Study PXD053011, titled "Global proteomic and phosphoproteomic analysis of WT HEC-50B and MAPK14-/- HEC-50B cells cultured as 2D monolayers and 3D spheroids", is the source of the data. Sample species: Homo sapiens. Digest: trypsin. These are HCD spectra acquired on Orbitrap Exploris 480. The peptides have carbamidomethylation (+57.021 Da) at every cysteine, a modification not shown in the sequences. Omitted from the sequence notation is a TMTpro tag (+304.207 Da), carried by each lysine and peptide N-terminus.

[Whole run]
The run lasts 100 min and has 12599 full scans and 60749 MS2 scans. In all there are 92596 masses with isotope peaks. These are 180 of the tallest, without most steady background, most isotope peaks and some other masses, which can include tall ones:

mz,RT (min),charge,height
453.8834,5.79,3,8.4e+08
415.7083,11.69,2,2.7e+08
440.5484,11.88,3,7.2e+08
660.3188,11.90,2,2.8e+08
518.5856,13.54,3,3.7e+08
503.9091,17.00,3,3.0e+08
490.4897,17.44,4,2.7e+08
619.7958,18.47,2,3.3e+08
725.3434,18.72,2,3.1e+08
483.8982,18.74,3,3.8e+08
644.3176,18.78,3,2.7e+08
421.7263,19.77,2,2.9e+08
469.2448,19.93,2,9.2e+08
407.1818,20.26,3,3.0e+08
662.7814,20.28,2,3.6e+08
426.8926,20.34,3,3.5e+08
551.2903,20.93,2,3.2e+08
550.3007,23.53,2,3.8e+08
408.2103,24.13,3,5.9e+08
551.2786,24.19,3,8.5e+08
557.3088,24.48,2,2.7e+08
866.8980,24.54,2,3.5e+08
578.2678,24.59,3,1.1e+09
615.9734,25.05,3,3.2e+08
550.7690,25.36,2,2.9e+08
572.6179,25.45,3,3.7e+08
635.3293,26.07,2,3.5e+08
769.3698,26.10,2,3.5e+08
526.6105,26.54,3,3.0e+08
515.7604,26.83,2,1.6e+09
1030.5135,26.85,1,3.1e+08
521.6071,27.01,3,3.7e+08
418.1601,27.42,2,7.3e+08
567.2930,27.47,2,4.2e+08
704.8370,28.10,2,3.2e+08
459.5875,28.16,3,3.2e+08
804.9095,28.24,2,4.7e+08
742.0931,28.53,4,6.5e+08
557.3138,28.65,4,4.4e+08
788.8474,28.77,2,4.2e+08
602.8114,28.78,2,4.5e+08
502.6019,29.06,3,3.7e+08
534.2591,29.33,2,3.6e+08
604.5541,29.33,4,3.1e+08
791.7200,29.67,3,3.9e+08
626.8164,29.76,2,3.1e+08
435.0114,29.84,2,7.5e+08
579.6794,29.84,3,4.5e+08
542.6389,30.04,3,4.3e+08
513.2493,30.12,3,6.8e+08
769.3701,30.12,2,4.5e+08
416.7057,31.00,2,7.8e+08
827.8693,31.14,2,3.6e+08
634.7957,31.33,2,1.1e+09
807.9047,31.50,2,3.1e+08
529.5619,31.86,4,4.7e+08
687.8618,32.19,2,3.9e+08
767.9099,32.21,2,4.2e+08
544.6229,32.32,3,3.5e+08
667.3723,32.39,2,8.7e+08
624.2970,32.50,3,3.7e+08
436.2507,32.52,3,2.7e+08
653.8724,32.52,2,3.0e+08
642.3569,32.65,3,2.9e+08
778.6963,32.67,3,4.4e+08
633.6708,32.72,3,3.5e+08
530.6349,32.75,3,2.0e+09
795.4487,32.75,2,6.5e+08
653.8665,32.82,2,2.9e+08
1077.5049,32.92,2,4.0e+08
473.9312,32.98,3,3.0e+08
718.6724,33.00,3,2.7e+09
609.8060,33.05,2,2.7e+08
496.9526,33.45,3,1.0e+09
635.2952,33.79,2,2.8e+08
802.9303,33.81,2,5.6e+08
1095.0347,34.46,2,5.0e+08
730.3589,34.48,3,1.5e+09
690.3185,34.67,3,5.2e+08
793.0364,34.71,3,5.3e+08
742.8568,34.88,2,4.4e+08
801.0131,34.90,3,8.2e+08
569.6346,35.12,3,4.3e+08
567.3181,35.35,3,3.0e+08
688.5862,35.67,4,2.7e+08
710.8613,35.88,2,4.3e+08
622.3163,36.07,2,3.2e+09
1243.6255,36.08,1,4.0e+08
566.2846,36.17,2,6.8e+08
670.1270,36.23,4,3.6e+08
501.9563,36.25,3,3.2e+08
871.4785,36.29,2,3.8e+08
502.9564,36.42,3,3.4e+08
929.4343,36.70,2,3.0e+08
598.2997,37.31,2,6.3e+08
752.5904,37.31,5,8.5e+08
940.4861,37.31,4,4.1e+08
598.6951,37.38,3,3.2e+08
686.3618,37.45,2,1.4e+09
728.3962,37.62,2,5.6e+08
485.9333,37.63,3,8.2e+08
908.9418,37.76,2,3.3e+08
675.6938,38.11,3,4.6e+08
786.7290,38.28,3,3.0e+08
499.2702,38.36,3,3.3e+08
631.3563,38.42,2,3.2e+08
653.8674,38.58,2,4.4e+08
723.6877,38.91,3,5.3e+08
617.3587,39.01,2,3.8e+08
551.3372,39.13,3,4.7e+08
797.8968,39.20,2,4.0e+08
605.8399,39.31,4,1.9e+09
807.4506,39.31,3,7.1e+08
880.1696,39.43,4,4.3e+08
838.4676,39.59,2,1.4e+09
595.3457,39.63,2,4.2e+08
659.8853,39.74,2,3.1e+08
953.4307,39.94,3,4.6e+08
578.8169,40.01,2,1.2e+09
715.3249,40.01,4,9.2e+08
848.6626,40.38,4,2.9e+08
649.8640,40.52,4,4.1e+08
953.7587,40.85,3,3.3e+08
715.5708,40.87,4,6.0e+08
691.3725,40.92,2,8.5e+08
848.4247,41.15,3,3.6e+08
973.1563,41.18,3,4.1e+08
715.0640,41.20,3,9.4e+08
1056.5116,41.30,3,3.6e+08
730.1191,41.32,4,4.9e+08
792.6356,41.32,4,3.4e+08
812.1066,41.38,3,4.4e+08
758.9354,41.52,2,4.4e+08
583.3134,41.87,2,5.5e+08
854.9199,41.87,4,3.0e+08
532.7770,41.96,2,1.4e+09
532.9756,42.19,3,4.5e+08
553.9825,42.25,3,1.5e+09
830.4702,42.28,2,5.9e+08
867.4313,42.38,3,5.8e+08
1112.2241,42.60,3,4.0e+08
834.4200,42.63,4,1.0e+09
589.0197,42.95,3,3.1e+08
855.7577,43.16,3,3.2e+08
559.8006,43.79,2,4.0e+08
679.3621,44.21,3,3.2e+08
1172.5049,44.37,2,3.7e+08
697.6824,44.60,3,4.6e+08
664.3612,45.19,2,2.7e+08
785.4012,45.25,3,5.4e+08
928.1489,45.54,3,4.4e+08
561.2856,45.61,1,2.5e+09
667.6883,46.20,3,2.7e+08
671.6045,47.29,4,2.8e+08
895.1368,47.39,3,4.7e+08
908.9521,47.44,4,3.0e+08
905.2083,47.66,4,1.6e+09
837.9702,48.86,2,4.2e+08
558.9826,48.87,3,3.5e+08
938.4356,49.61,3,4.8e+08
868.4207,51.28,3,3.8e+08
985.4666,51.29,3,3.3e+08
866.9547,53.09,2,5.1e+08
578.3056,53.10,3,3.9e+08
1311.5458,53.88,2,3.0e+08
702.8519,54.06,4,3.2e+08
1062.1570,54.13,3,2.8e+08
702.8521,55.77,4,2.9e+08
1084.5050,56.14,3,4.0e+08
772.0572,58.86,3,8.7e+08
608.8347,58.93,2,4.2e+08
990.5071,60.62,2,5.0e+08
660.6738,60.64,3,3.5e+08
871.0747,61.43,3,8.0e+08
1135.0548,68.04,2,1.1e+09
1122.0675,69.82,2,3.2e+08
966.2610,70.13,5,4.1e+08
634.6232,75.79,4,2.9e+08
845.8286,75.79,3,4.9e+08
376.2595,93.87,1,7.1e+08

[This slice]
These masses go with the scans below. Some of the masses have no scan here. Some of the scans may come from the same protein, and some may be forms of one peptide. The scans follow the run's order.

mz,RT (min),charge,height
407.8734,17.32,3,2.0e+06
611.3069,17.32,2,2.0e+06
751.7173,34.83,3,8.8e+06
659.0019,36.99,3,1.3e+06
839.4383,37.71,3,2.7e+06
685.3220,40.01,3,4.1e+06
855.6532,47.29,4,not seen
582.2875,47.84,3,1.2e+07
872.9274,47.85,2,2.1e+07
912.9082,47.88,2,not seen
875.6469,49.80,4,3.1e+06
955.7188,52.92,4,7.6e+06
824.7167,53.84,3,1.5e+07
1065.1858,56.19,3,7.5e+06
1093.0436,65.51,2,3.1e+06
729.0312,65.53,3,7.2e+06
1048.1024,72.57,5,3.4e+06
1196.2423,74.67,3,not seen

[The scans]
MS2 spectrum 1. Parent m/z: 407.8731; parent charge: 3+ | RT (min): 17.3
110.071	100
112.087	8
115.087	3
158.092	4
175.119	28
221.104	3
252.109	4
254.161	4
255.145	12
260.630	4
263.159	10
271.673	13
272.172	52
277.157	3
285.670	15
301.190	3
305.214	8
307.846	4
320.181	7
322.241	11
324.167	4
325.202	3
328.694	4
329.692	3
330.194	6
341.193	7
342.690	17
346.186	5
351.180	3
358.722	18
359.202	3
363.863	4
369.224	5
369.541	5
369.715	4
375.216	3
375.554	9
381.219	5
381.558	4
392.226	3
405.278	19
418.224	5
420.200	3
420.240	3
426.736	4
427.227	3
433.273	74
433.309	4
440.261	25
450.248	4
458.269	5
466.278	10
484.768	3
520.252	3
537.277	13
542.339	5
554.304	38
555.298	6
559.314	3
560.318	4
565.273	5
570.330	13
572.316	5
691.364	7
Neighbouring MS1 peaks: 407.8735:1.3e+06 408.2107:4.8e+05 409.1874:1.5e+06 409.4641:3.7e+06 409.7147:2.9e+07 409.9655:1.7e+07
Suggested sequence: QHNVS(+79.97)PR, probability 0.99
Peak labels: 110.071 is Imm-H, 433.273 is b1, 272.172 is y2, 554.304 is y5-H3PO4, 175.119 is y1, 440.261 is y4-H3PO4, 405.278 is a1, 342.690 is b3++, 285.670 is b2++, 570.330 is b2, 255.145 is y2-NH3, 112.087 is Imm-R-NH3, 305.214 is intact tag, 341.193 is y3-H3PO4, 691.364 is y6-H3PO4, 346.186 is y6-H3PO4++, 542.339 is a2, 426.736 is b5-H3PO4++, 158.092 is y1-NH3, 252.109 is internal HN, 254.161 is y2-H2O, 375.216 is p-H3PO4+++, 351.180 is internal HNV, 392.226 is b4++, 277.157 is b2-NH3++

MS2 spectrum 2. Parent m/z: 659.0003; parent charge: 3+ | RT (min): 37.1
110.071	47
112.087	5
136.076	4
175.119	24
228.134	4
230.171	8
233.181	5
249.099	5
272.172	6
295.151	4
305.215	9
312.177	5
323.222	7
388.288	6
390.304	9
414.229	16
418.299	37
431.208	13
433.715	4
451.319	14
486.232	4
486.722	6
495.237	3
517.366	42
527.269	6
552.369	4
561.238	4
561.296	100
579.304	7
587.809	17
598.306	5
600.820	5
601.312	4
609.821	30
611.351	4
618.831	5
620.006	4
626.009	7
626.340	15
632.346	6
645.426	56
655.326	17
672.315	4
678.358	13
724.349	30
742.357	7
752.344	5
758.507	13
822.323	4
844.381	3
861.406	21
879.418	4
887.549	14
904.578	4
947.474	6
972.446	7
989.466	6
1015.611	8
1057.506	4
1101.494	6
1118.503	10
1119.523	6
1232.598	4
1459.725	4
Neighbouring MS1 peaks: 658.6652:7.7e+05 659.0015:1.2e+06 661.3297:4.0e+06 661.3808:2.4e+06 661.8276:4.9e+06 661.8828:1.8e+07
Suggested sequence: IVQIEQHS(+79.97)GASQHR via the M+1 peak, probability 0.99
Peak labels: 645.426 is b3, 110.071 is Imm-H, 517.366 is b2, 418.299 is b1, 724.349 is y7-H3PO4, 175.119 is y1, 861.406 is y8-H3PO4, 655.326 is y6, 626.340 is p-H3PO4+++ iso1, 887.549 is b5, 758.507 is b4, 431.208 is y8-H3PO4++, 1118.503 is y10-H3PO4, 305.215 is intact tag, 390.304 is a1, 1015.611 is b6, 626.009 is p-H3PO4+++, 527.269 is y4, 989.466 is y9-H3PO4, 312.177 is y2, 598.306 is y5, 112.087 is Imm-R-NH3, 822.323 is y7, 611.351 is b8-H3PO4++, 228.134 is internal VQ, 295.151 is y2-NH3, 495.237 is y9-H3PO4++

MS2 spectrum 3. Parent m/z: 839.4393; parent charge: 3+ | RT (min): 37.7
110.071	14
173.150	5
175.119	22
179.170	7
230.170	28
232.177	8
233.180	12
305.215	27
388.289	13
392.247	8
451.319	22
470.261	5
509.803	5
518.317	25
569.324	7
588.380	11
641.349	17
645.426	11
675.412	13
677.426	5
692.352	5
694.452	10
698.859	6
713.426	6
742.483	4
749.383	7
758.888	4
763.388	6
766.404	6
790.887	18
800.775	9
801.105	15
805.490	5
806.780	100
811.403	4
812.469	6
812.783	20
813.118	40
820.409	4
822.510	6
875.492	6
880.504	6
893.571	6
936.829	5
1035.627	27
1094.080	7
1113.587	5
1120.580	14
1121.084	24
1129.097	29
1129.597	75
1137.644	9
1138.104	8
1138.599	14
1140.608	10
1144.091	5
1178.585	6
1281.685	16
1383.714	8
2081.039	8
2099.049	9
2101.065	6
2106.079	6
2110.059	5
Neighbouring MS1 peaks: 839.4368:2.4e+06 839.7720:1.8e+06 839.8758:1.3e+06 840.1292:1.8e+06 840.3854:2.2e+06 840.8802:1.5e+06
Suggested sequence: SKS(+79.97)EDMDNVQSKR, probability 0.95
Peak labels: 806.780 is p-H3PO4+++, 1035.627 is y6, 305.215 is intact tag, 518.317 is y6++, 175.119 is y1, 641.349 is y8++, 1281.685 is y8, 1120.580 is b4, 694.452 is y3, 1137.644 is b5-H3PO4, 1383.714 is b7-H3PO4, 392.247 is b1, 569.324 is b5-H3PO4++, 749.383 is b8-H3PO4++, 822.510 is y4, 893.571 is b3-H3PO4, 763.388 is y10++, 698.859 is y9++, 677.426 is y3-NH3, 692.352 is b7-H3PO4++, 509.803 is y6-NH3++, 805.490 is y4-NH3

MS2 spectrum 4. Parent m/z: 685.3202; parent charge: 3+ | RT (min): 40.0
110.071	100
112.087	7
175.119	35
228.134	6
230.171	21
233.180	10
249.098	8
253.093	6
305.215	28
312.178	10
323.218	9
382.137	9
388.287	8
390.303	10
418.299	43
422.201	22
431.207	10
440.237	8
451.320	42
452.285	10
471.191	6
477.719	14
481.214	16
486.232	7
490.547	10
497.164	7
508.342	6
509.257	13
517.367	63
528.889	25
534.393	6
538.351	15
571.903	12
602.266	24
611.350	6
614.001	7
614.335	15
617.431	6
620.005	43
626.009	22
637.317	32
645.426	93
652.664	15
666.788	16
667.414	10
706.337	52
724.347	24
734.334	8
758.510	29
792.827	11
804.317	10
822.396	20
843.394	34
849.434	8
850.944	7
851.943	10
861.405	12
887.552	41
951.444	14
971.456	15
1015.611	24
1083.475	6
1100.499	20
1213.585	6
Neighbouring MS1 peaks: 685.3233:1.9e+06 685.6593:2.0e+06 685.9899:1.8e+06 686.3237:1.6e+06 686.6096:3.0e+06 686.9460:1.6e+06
Suggested sequence: IVQIEQHS(+79.97)GAS(+79.97)QHR, probability 0.99
Peak labels: 110.071 is Imm-H, 645.426 is b3, 517.367 is b2, 418.299 is b1, 887.552 is b5, 175.119 is y1, 637.317 is y6-H3PO4, 758.510 is b4, 305.215 is intact tag, 1015.611 is b6, 652.664 is p-H3PO4+++, 509.257 is y4-H3PO4, 312.178 is y2, 390.303 is a1, 804.317 is y7-H3PO4, 440.237 is y3, 112.087 is Imm-R-NH3, 471.191 is y8-H3PO4++, 228.134 is internal VQ, 617.431 is a3, 611.350 is b8-H3PO4++

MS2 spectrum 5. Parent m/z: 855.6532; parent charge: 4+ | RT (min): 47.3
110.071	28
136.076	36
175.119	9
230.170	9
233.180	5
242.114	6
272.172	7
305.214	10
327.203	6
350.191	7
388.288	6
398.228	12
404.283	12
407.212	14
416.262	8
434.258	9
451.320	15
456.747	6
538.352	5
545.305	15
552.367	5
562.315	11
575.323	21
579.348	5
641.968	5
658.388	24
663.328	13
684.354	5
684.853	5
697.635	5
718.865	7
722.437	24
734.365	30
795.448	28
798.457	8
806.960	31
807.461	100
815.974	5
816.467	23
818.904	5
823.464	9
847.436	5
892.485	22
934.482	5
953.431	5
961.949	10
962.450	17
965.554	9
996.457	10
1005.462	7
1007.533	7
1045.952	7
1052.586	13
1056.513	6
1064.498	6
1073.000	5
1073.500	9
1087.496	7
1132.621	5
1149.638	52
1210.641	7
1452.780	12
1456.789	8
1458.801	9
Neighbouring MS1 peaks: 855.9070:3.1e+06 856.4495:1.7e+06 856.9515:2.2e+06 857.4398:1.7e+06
Suggested sequence: EQHNVSPRDS(+79.97)AEGNDSYPSGIHLELQR, probability 0.70; else EQHNVS(+79.97)PRDSAEGNDSYPSGIHLELQR, probability 0.25
Peak labels for the first candidate: 1149.638 is y10, 136.076 is Imm-Y, 795.448 is y6, 110.071 is Imm-H, 658.388 is y5, 575.323 is y10++, 962.450 is b15-H3PO4++ iso1, 545.305 is y4, 407.212 is b4++, 1052.586 is y9, 398.228 is y6++, 562.315 is b2, 961.949 is b15-H3PO4++, 305.214 is intact tag, 175.119 is y1, 434.258 is b1, 965.554 is y8, 416.262 is y3, 1005.462 is b16-H3PO4++, 350.191 is b3++, 718.865 is b10-H3PO4++, 242.114 is internal PSG, 456.747 is b5++, 818.904 is b12-H3PO4++, 684.853 is b9++ iso1, 684.354 is b9++, 953.431 is b14++, 1132.621 is y10-NH3

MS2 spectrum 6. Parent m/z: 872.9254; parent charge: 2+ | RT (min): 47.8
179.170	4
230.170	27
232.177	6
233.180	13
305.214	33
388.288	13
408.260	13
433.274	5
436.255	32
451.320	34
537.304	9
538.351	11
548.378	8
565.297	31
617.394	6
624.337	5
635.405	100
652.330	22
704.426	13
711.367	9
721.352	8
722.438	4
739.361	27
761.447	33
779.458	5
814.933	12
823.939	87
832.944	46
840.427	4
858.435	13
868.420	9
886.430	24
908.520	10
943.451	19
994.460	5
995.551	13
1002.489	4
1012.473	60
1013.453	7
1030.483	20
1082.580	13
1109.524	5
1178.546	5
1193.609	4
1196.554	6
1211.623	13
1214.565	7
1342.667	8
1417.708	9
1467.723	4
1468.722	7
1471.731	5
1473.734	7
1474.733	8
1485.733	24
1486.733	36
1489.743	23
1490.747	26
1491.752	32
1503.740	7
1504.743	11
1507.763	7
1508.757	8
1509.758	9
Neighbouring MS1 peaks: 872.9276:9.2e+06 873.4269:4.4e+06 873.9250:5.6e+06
Suggested sequence: MESSFGS(+79.97)PSK, probability 0.98
Peak labels: 635.405 is y3, 823.939 is p-H3PO4++, 1012.473 is b7-H3PO4, 451.320 is y1, 305.214 is intact tag, 761.447 is y5-H3PO4, 436.255 is b1, 565.297 is b2, 739.361 is b4, 886.430 is b5, 652.330 is b3, 943.451 is b6, 995.551 is y7-H3PO4, 704.426 is y4-H3PO4, 858.435 is a5, 1082.580 is y8-H3PO4, 1211.623 is y9-H3PO4, 408.260 is a1, 538.351 is y2, 908.520 is y6-H3PO4, 537.304 is a2, 711.367 is a4, 868.420 is b5-H2O, 721.352 is b4-H2O, 617.394 is y3-H2O, 1196.554 is b9-H3PO4, 624.337 is a3, 1109.524 is b8-H3PO4

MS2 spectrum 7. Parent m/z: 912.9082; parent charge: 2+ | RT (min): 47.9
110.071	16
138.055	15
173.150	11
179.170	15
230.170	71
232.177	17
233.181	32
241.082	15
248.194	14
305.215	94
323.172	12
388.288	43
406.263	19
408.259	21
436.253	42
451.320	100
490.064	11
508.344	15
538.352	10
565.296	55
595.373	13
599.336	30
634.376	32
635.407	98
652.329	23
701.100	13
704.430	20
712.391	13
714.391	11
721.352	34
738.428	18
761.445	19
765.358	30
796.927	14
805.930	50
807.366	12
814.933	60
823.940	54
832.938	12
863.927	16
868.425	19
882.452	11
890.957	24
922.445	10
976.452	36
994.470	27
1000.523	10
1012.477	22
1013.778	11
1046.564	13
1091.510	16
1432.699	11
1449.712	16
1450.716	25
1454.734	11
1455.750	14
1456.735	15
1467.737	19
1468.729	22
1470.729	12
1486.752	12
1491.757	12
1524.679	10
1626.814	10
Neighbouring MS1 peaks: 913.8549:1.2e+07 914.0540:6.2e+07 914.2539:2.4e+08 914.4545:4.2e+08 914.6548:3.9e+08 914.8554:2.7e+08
Against scan 6, the neutral mass is about 79.97 Da heavier. Recurring here: that scan's b1, b2, b3, y1, y2 and y3.
Suggested sequence: MESS(+79.97)FGS(+79.97)PSK, probability 0.98
Peak labels: 451.320 is y1, 635.407 is y3, 305.215 is intact tag, 565.296 is b2, 436.253 is b1, 721.352 is b4-H3PO4, 652.329 is b3, 408.259 is a1, 704.430 is y4-H3PO4, 868.425 is b5-H3PO4, 761.445 is y5-H3PO4, 863.927 is p-H3PO4++, 538.352 is y2

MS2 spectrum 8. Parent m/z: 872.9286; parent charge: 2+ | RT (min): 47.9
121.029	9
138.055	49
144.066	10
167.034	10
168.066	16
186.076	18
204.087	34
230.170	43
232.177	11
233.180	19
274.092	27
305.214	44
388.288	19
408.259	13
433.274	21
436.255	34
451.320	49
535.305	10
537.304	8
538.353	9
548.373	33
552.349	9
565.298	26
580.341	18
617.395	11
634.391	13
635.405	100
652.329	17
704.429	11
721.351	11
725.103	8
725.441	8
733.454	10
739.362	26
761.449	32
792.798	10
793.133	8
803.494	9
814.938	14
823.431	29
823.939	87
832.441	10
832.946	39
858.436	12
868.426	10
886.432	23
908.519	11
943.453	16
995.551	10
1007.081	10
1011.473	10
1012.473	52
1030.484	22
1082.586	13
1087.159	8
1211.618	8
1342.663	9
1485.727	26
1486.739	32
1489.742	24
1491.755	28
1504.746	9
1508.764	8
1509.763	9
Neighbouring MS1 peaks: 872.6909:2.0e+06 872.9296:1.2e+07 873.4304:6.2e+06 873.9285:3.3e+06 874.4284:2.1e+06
The same precursor as scan 6 and at about the same time. The peaks in common include that scan's b2, b3, b4, b5, b6, y1, y2 and y3.
Suggested sequence: MESSFGS(+79.97)PSK, probability 0.99
Peak labels: 635.405 is y3, 823.939 is p-H3PO4++, 1012.473 is b7-H3PO4, 451.320 is y1, 305.214 is intact tag, 436.255 is b1, 761.449 is y5-H3PO4, 565.298 is b2, 739.362 is b4, 886.432 is b5, 652.329 is b3, 943.453 is b6, 1082.586 is y8-H3PO4, 408.259 is a1, 858.436 is a5, 908.519 is y6-H3PO4, 617.395 is y3-H2O, 721.351 is b4-H2O, 704.429 is y4-H3PO4, 995.551 is y7-H3PO4, 868.426 is b5-H2O, 538.353 is y2, 1211.618 is y9-H3PO4, 537.304 is a2

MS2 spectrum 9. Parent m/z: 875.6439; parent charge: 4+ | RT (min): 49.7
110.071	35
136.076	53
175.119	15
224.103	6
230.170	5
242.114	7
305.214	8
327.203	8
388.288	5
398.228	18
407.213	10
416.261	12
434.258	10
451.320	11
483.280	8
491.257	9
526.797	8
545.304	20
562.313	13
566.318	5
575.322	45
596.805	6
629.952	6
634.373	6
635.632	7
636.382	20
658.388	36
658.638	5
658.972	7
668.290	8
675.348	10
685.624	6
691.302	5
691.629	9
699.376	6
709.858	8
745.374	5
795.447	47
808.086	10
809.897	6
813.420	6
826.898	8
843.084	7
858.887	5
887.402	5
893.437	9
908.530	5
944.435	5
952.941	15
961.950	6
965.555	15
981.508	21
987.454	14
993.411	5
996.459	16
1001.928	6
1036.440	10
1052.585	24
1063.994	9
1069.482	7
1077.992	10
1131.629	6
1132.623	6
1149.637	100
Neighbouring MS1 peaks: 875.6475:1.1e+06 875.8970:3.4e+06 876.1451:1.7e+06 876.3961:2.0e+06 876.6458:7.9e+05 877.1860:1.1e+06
Suggested sequence: EQHNVS(+79.97)PRDS(+79.97)AEGNDSYPSGIHLELQR, probability 0.98
Peak labels: 1149.637 is y10, 136.076 is Imm-Y, 795.447 is y6, 575.322 is y10++, 658.388 is y5, 110.071 is Imm-H, 1052.585 is y9, 981.508 is b6-H3PO4, 545.304 is y4, 398.228 is y6++, 965.555 is y8, 175.119 is y1, 562.313 is b2, 416.261 is y3, 407.213 is b4++, 675.348 is b9-H3PO4++, 434.258 is b1, 491.257 is b6-H3PO4++, 526.797 is y9++, 305.214 is intact tag, 483.280 is y8++, 242.114 is internal PSG, 1001.928 is b15-H3PO4++, 1132.623 is y10-H2O iso1, 699.376 is b3, 1131.629 is y10-H2O, 224.103 is internal PSG-H2O, 813.420 is b4, 858.887 is b12-H3PO4++, 908.530 is y7, 566.318 is y10-H2O++, 993.411 is b14++, 887.402 is b13-H3PO4++

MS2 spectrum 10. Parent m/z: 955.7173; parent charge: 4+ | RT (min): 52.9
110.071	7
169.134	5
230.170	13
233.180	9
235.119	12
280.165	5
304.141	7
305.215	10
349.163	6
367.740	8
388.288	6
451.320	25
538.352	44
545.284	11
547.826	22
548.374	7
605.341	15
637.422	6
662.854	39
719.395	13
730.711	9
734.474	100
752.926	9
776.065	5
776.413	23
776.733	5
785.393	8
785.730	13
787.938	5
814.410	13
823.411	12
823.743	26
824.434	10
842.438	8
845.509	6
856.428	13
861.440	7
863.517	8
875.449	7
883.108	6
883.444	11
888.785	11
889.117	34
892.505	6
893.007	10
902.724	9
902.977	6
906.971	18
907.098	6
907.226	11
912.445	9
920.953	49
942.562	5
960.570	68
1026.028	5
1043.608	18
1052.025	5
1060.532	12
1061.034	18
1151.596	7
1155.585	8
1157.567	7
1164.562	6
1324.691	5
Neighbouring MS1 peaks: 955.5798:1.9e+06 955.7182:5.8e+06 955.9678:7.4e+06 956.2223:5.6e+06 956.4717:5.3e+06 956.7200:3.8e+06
Suggested sequence: NKQDDDLNCEPLS(+79.97)PHNIT(+79.97)PEPVSK, probability 0.99
Peak labels: 734.474 is y4, 960.570 is y6, 920.953 is b10++, 538.352 is y2, 662.854 is b6++, 451.320 is y1, 776.413 is b8++, 547.826 is b4++, 1061.034 is b13-H3PO4++ iso1, 1043.608 is y7-H3PO4, 605.341 is b5++, 719.395 is b7++, 856.428 is b9++, 235.119 is internal PH, 1060.532 is b13-H3PO4++, 305.215 is intact tag, 912.445 is b10-NH3++, 752.926 is y11-H3PO4++, 367.740 is y4++, 863.517 is y5, 110.071 is Imm-H, 349.163 is internal PHN, 637.422 is y3, 845.509 is y5-H2O, 1324.691 is b6, 1026.028 is b12++, 942.562 is y6-H2O

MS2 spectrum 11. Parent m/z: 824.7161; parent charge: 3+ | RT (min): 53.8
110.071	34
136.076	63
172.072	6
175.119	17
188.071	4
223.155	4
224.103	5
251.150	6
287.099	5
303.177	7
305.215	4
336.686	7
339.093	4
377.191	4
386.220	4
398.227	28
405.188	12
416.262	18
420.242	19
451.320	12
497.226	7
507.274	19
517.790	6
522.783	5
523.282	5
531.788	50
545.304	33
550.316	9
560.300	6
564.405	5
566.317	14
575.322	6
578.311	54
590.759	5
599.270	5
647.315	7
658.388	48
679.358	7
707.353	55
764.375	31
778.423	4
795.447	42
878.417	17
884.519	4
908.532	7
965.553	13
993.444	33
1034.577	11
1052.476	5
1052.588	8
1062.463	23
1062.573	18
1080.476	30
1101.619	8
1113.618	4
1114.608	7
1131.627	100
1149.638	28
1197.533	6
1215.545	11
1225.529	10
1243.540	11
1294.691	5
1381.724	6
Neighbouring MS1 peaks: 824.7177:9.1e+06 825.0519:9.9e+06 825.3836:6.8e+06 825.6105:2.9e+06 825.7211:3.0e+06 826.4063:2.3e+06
Relative to scan 9, this peptide measures about 1027.42 Da lighter. Shared peaks include that scan's y1, y3, y4, y5, y6, y6++, y7 and y8.
Suggested sequence: DSAEGNDSYPS(+79.97)GIHLELQR, probability 0.99
Peak labels: 1131.627 is y10-H3PO4, 136.076 is Imm-Y, 707.353 is b4, 578.311 is b3, 658.388 is y5, 795.447 is y6, 110.071 is Imm-H, 545.304 is y4, 993.444 is b7, 764.375 is b5, 1080.476 is b8, 398.227 is y6++, 1062.463 is b8-H2O, 420.242 is b1, 507.274 is b2, 416.262 is y3, 878.417 is b6, 175.119 is y1, 566.317 is y10-H3PO4++, 965.553 is y8, 1034.577 is y9-H3PO4, 1215.545 is a9, 1243.540 is b9, 1225.529 is b9-H2O, 550.316 is a3, 679.358 is a4, 303.177 is y2, 908.532 is y7, 251.150 is internal IH, 560.300 is b3-H2O, 517.790 is y9-H3PO4++, 1381.724 is y12-H3PO4, 172.072 is internal GN, 1294.691 is y11-H3PO4, 287.099 is internal GND, 1052.476 is a8, 778.423 is y6-NH3, 305.215 is intact tag, 223.155 is internal IH-CO

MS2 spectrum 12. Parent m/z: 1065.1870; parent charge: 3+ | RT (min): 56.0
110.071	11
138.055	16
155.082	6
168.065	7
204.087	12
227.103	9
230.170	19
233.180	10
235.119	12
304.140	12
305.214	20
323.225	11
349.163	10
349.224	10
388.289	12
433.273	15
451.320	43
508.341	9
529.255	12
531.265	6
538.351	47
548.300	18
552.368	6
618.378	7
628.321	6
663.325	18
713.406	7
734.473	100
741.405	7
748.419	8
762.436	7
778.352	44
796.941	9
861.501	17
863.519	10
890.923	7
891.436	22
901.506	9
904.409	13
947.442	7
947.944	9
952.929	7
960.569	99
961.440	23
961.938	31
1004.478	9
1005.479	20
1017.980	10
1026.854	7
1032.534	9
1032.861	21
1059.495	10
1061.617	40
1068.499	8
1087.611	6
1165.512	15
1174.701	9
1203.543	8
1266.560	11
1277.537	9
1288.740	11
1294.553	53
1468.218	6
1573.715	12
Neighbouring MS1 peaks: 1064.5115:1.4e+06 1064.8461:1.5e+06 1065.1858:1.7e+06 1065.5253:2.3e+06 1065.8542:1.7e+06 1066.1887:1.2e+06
Relative to scan 10, the neutral mass is about 626.30 Da lighter. Shared peaks include that scan's y1, y2, y4, y5 and y6.
Suggested sequence: QDDDLNCEPLS(+79.97)PHNITPEPVSK, probability 0.99
Peak labels: 734.473 is y4, 960.569 is y6, 1294.553 is b8, 538.351 is y2, 778.352 is b4, 451.320 is y1, 1061.617 is y7, 961.938 is b14-H3PO4++ iso1, 961.440 is b14-H3PO4++, 891.436 is b5, 1005.479 is b6, 305.214 is intact tag, 663.325 is b3, 548.300 is b2, 1165.512 is b7, 433.273 is b1, 904.409 is b13-H3PO4++, 1573.715 is b11-H3PO4, 235.119 is internal PH, 1288.740 is y9, 110.071 is Imm-H, 1266.560 is a8, 863.519 is y5, 349.163 is internal PHN, 1017.980 is b15-H3PO4++, 1174.701 is y8, 901.506 is y14-H3PO4++, 227.103 is internal EP, 1277.537 is b8-NH3, 1068.499 is b16-H3PO4++, 713.406 is y10++

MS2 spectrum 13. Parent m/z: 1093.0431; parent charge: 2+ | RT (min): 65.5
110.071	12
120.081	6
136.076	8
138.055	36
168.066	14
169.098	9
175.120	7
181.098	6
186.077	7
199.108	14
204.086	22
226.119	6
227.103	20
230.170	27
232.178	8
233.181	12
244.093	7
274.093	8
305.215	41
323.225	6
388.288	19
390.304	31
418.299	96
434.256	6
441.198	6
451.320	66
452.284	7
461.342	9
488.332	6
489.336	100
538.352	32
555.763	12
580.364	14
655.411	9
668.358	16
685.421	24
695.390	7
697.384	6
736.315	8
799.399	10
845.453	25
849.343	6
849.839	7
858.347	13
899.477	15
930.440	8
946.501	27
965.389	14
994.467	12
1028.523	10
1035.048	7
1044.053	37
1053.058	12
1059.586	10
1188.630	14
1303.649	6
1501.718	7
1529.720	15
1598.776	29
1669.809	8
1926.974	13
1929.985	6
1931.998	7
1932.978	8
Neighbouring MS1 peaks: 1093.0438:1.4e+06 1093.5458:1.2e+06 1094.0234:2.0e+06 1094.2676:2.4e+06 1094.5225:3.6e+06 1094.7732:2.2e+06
Suggested sequence: LAPS(+79.97)EDELTCFSK, probability 0.99
Peak labels: 489.336 is b2, 418.299 is b1, 451.320 is y1, 305.215 is intact tag, 1044.053 is p-H3PO4++, 538.352 is y2, 390.304 is a1, 1598.776 is y11-H3PO4, 946.501 is y5, 845.453 is y4, 685.421 is y3, 899.477 is b6-H3PO4, 1188.630 is y7, 1059.586 is y6, 1028.523 is b7-H3PO4, 461.342 is a2, 169.098 is internal AP, 655.411 is b4-H3PO4, 1669.809 is y12-H3PO4, 1501.718 is y10-H3PO4, 1303.649 is y8, 120.081 is Imm-F

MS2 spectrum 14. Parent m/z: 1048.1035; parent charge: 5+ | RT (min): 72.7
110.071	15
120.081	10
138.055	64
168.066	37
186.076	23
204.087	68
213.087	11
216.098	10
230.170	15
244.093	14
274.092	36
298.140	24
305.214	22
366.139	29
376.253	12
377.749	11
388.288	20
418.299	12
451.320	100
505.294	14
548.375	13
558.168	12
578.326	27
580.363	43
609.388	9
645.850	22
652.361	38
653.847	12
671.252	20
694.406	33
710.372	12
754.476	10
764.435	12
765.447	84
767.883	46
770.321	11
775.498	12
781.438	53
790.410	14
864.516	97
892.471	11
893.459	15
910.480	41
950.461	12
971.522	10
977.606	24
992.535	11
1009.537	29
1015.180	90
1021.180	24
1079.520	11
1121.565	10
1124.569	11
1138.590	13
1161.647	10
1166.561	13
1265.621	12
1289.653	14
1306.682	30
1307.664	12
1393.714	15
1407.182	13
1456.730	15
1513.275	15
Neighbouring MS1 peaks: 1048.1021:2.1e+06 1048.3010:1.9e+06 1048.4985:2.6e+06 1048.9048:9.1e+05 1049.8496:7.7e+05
Suggested sequence: EAFLVLS(+79.97)DEEDISGEKDESEVISQNETCSPAEVESNEK via the M+1 peak, probability 0.80
Peak labels: 451.320 is y1, 864.516 is b5, 765.447 is b4, 781.438 is y4, 580.363 is y2, 910.480 is y5, 652.361 is b3, 694.406 is y3, 1306.682 is y9, 298.140 is internal PAE, 977.606 is b6, 305.214 is intact tag, 1513.275 is b22-H3PO4++, 893.459 is y5-NH3, 1456.730 is b21-H3PO4++, 1393.714 is y10, 244.093 is internal NE, 505.294 is b2, 1289.653 is y9-NH3, 1138.590 is y7, 653.847 is y9++, 892.471 is y5-H2O, 1161.647 is b8-H3PO4, 216.098 is internal SQ, 120.081 is Imm-F, 1121.565 is y7-NH3

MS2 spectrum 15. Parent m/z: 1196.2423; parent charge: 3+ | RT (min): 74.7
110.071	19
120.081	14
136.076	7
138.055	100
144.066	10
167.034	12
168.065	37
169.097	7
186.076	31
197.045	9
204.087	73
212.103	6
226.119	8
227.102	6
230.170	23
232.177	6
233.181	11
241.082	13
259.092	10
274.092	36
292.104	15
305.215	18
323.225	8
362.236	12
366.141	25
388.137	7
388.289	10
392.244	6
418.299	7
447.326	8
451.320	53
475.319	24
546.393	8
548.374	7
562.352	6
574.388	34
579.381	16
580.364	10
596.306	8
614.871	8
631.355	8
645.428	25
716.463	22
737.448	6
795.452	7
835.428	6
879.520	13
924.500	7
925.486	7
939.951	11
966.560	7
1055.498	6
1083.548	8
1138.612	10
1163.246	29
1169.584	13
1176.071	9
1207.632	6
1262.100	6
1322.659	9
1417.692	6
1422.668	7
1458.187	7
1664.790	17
Suggested sequence: GLVAAYSGDS(+79.97)DNEEELVERLESEEEK via the M+1 peak, probability 0.95
Peak labels: 451.320 is y1, 574.388 is b3, 1163.246 is p-H3PO4+++, 645.428 is b4, 475.319 is b2, 716.463 is b5, 305.215 is intact tag, 879.520 is b6, 362.236 is b1, 580.364 is y2, 1138.612 is b9, 1322.659 is b11-H3PO4, 1083.548 is y15++, 447.326 is a2, 546.393 is a3, 388.137 is internal EEE, 136.076 is Imm-Y, 925.486 is y5, 966.560 is b7, 562.352 is y2-H2O, 1207.632 is b10-H3PO4

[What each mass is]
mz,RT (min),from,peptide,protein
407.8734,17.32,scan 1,QHNVS(+79.97)PR,SLC26A2
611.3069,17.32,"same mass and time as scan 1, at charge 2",QHNVS(+79.97)PR,SLC26A2
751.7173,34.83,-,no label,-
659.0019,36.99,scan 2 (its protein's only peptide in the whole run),IVQIEQHS(+79.97)GASQHR via the M+1 peak,VPS13B (rests on one peptide)
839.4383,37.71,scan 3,SKS(+79.97)EDMDNVQSKR,ATF7IP
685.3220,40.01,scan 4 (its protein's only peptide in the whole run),IVQIEQHS(+79.97)GAS(+79.97)QHR,VPS13B (rests on one peptide)
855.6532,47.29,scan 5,EQHNVSPRDS(+79.97)AEGNDSYPSGIHLELQR (site uncertain),SLC26A2
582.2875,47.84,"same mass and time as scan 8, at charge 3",MESSFGS(+79.97)PSK,ATF7IP
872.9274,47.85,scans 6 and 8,MESSFGS(+79.97)PSK,ATF7IP
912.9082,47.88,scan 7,MESS(+79.97)FGS(+79.97)PSK,ATF7IP
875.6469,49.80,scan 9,EQHNVS(+79.97)PRDS(+79.97)AEGNDSYPSGIHLELQR,SLC26A2
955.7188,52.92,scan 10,NKQDDDLNCEPLS(+79.97)PHNIT(+79.97)PEPVSK,ATF7IP
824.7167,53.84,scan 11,DSAEGNDSYPS(+79.97)GIHLELQR,SLC26A2
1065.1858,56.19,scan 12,QDDDLNCEPLS(+79.97)PHNITPEPVSK,ATF7IP
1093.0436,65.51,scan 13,LAPS(+79.97)EDELTCFSK,ATF7IP
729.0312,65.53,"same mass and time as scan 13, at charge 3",LAPS(+79.97)EDELTCFSK,ATF7IP
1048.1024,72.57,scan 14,EAFLVLS(+79.97)DEEDISGEKDESEVISQNETCSPAEVESNEK via the M+1 peak (uncertain),"ATF7IP, if the peptide is right"
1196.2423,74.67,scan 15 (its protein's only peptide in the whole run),GLVAAYSGDS(+79.97)DNEEELVERLESEEEK via the M+1 peak,RBM5 (rests on one peptide)

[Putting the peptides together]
- Scans 1, 5, 9 and 11: 3 peptides of Sulfate transporter (SLC26A2, P50443). These scans cover residues 7-33 of its 739 residues.
- Scans 3, 6, 7, 8, 10, 12 and 13: 5 peptides of Activating transcription factor 7-interacting protein 1 (ATF7IP, Q6VMQ6). These scans cover residues 101-124, 442-454, 471-480 and 557-569 of its 1270 residues. Scan 14 may belong here too.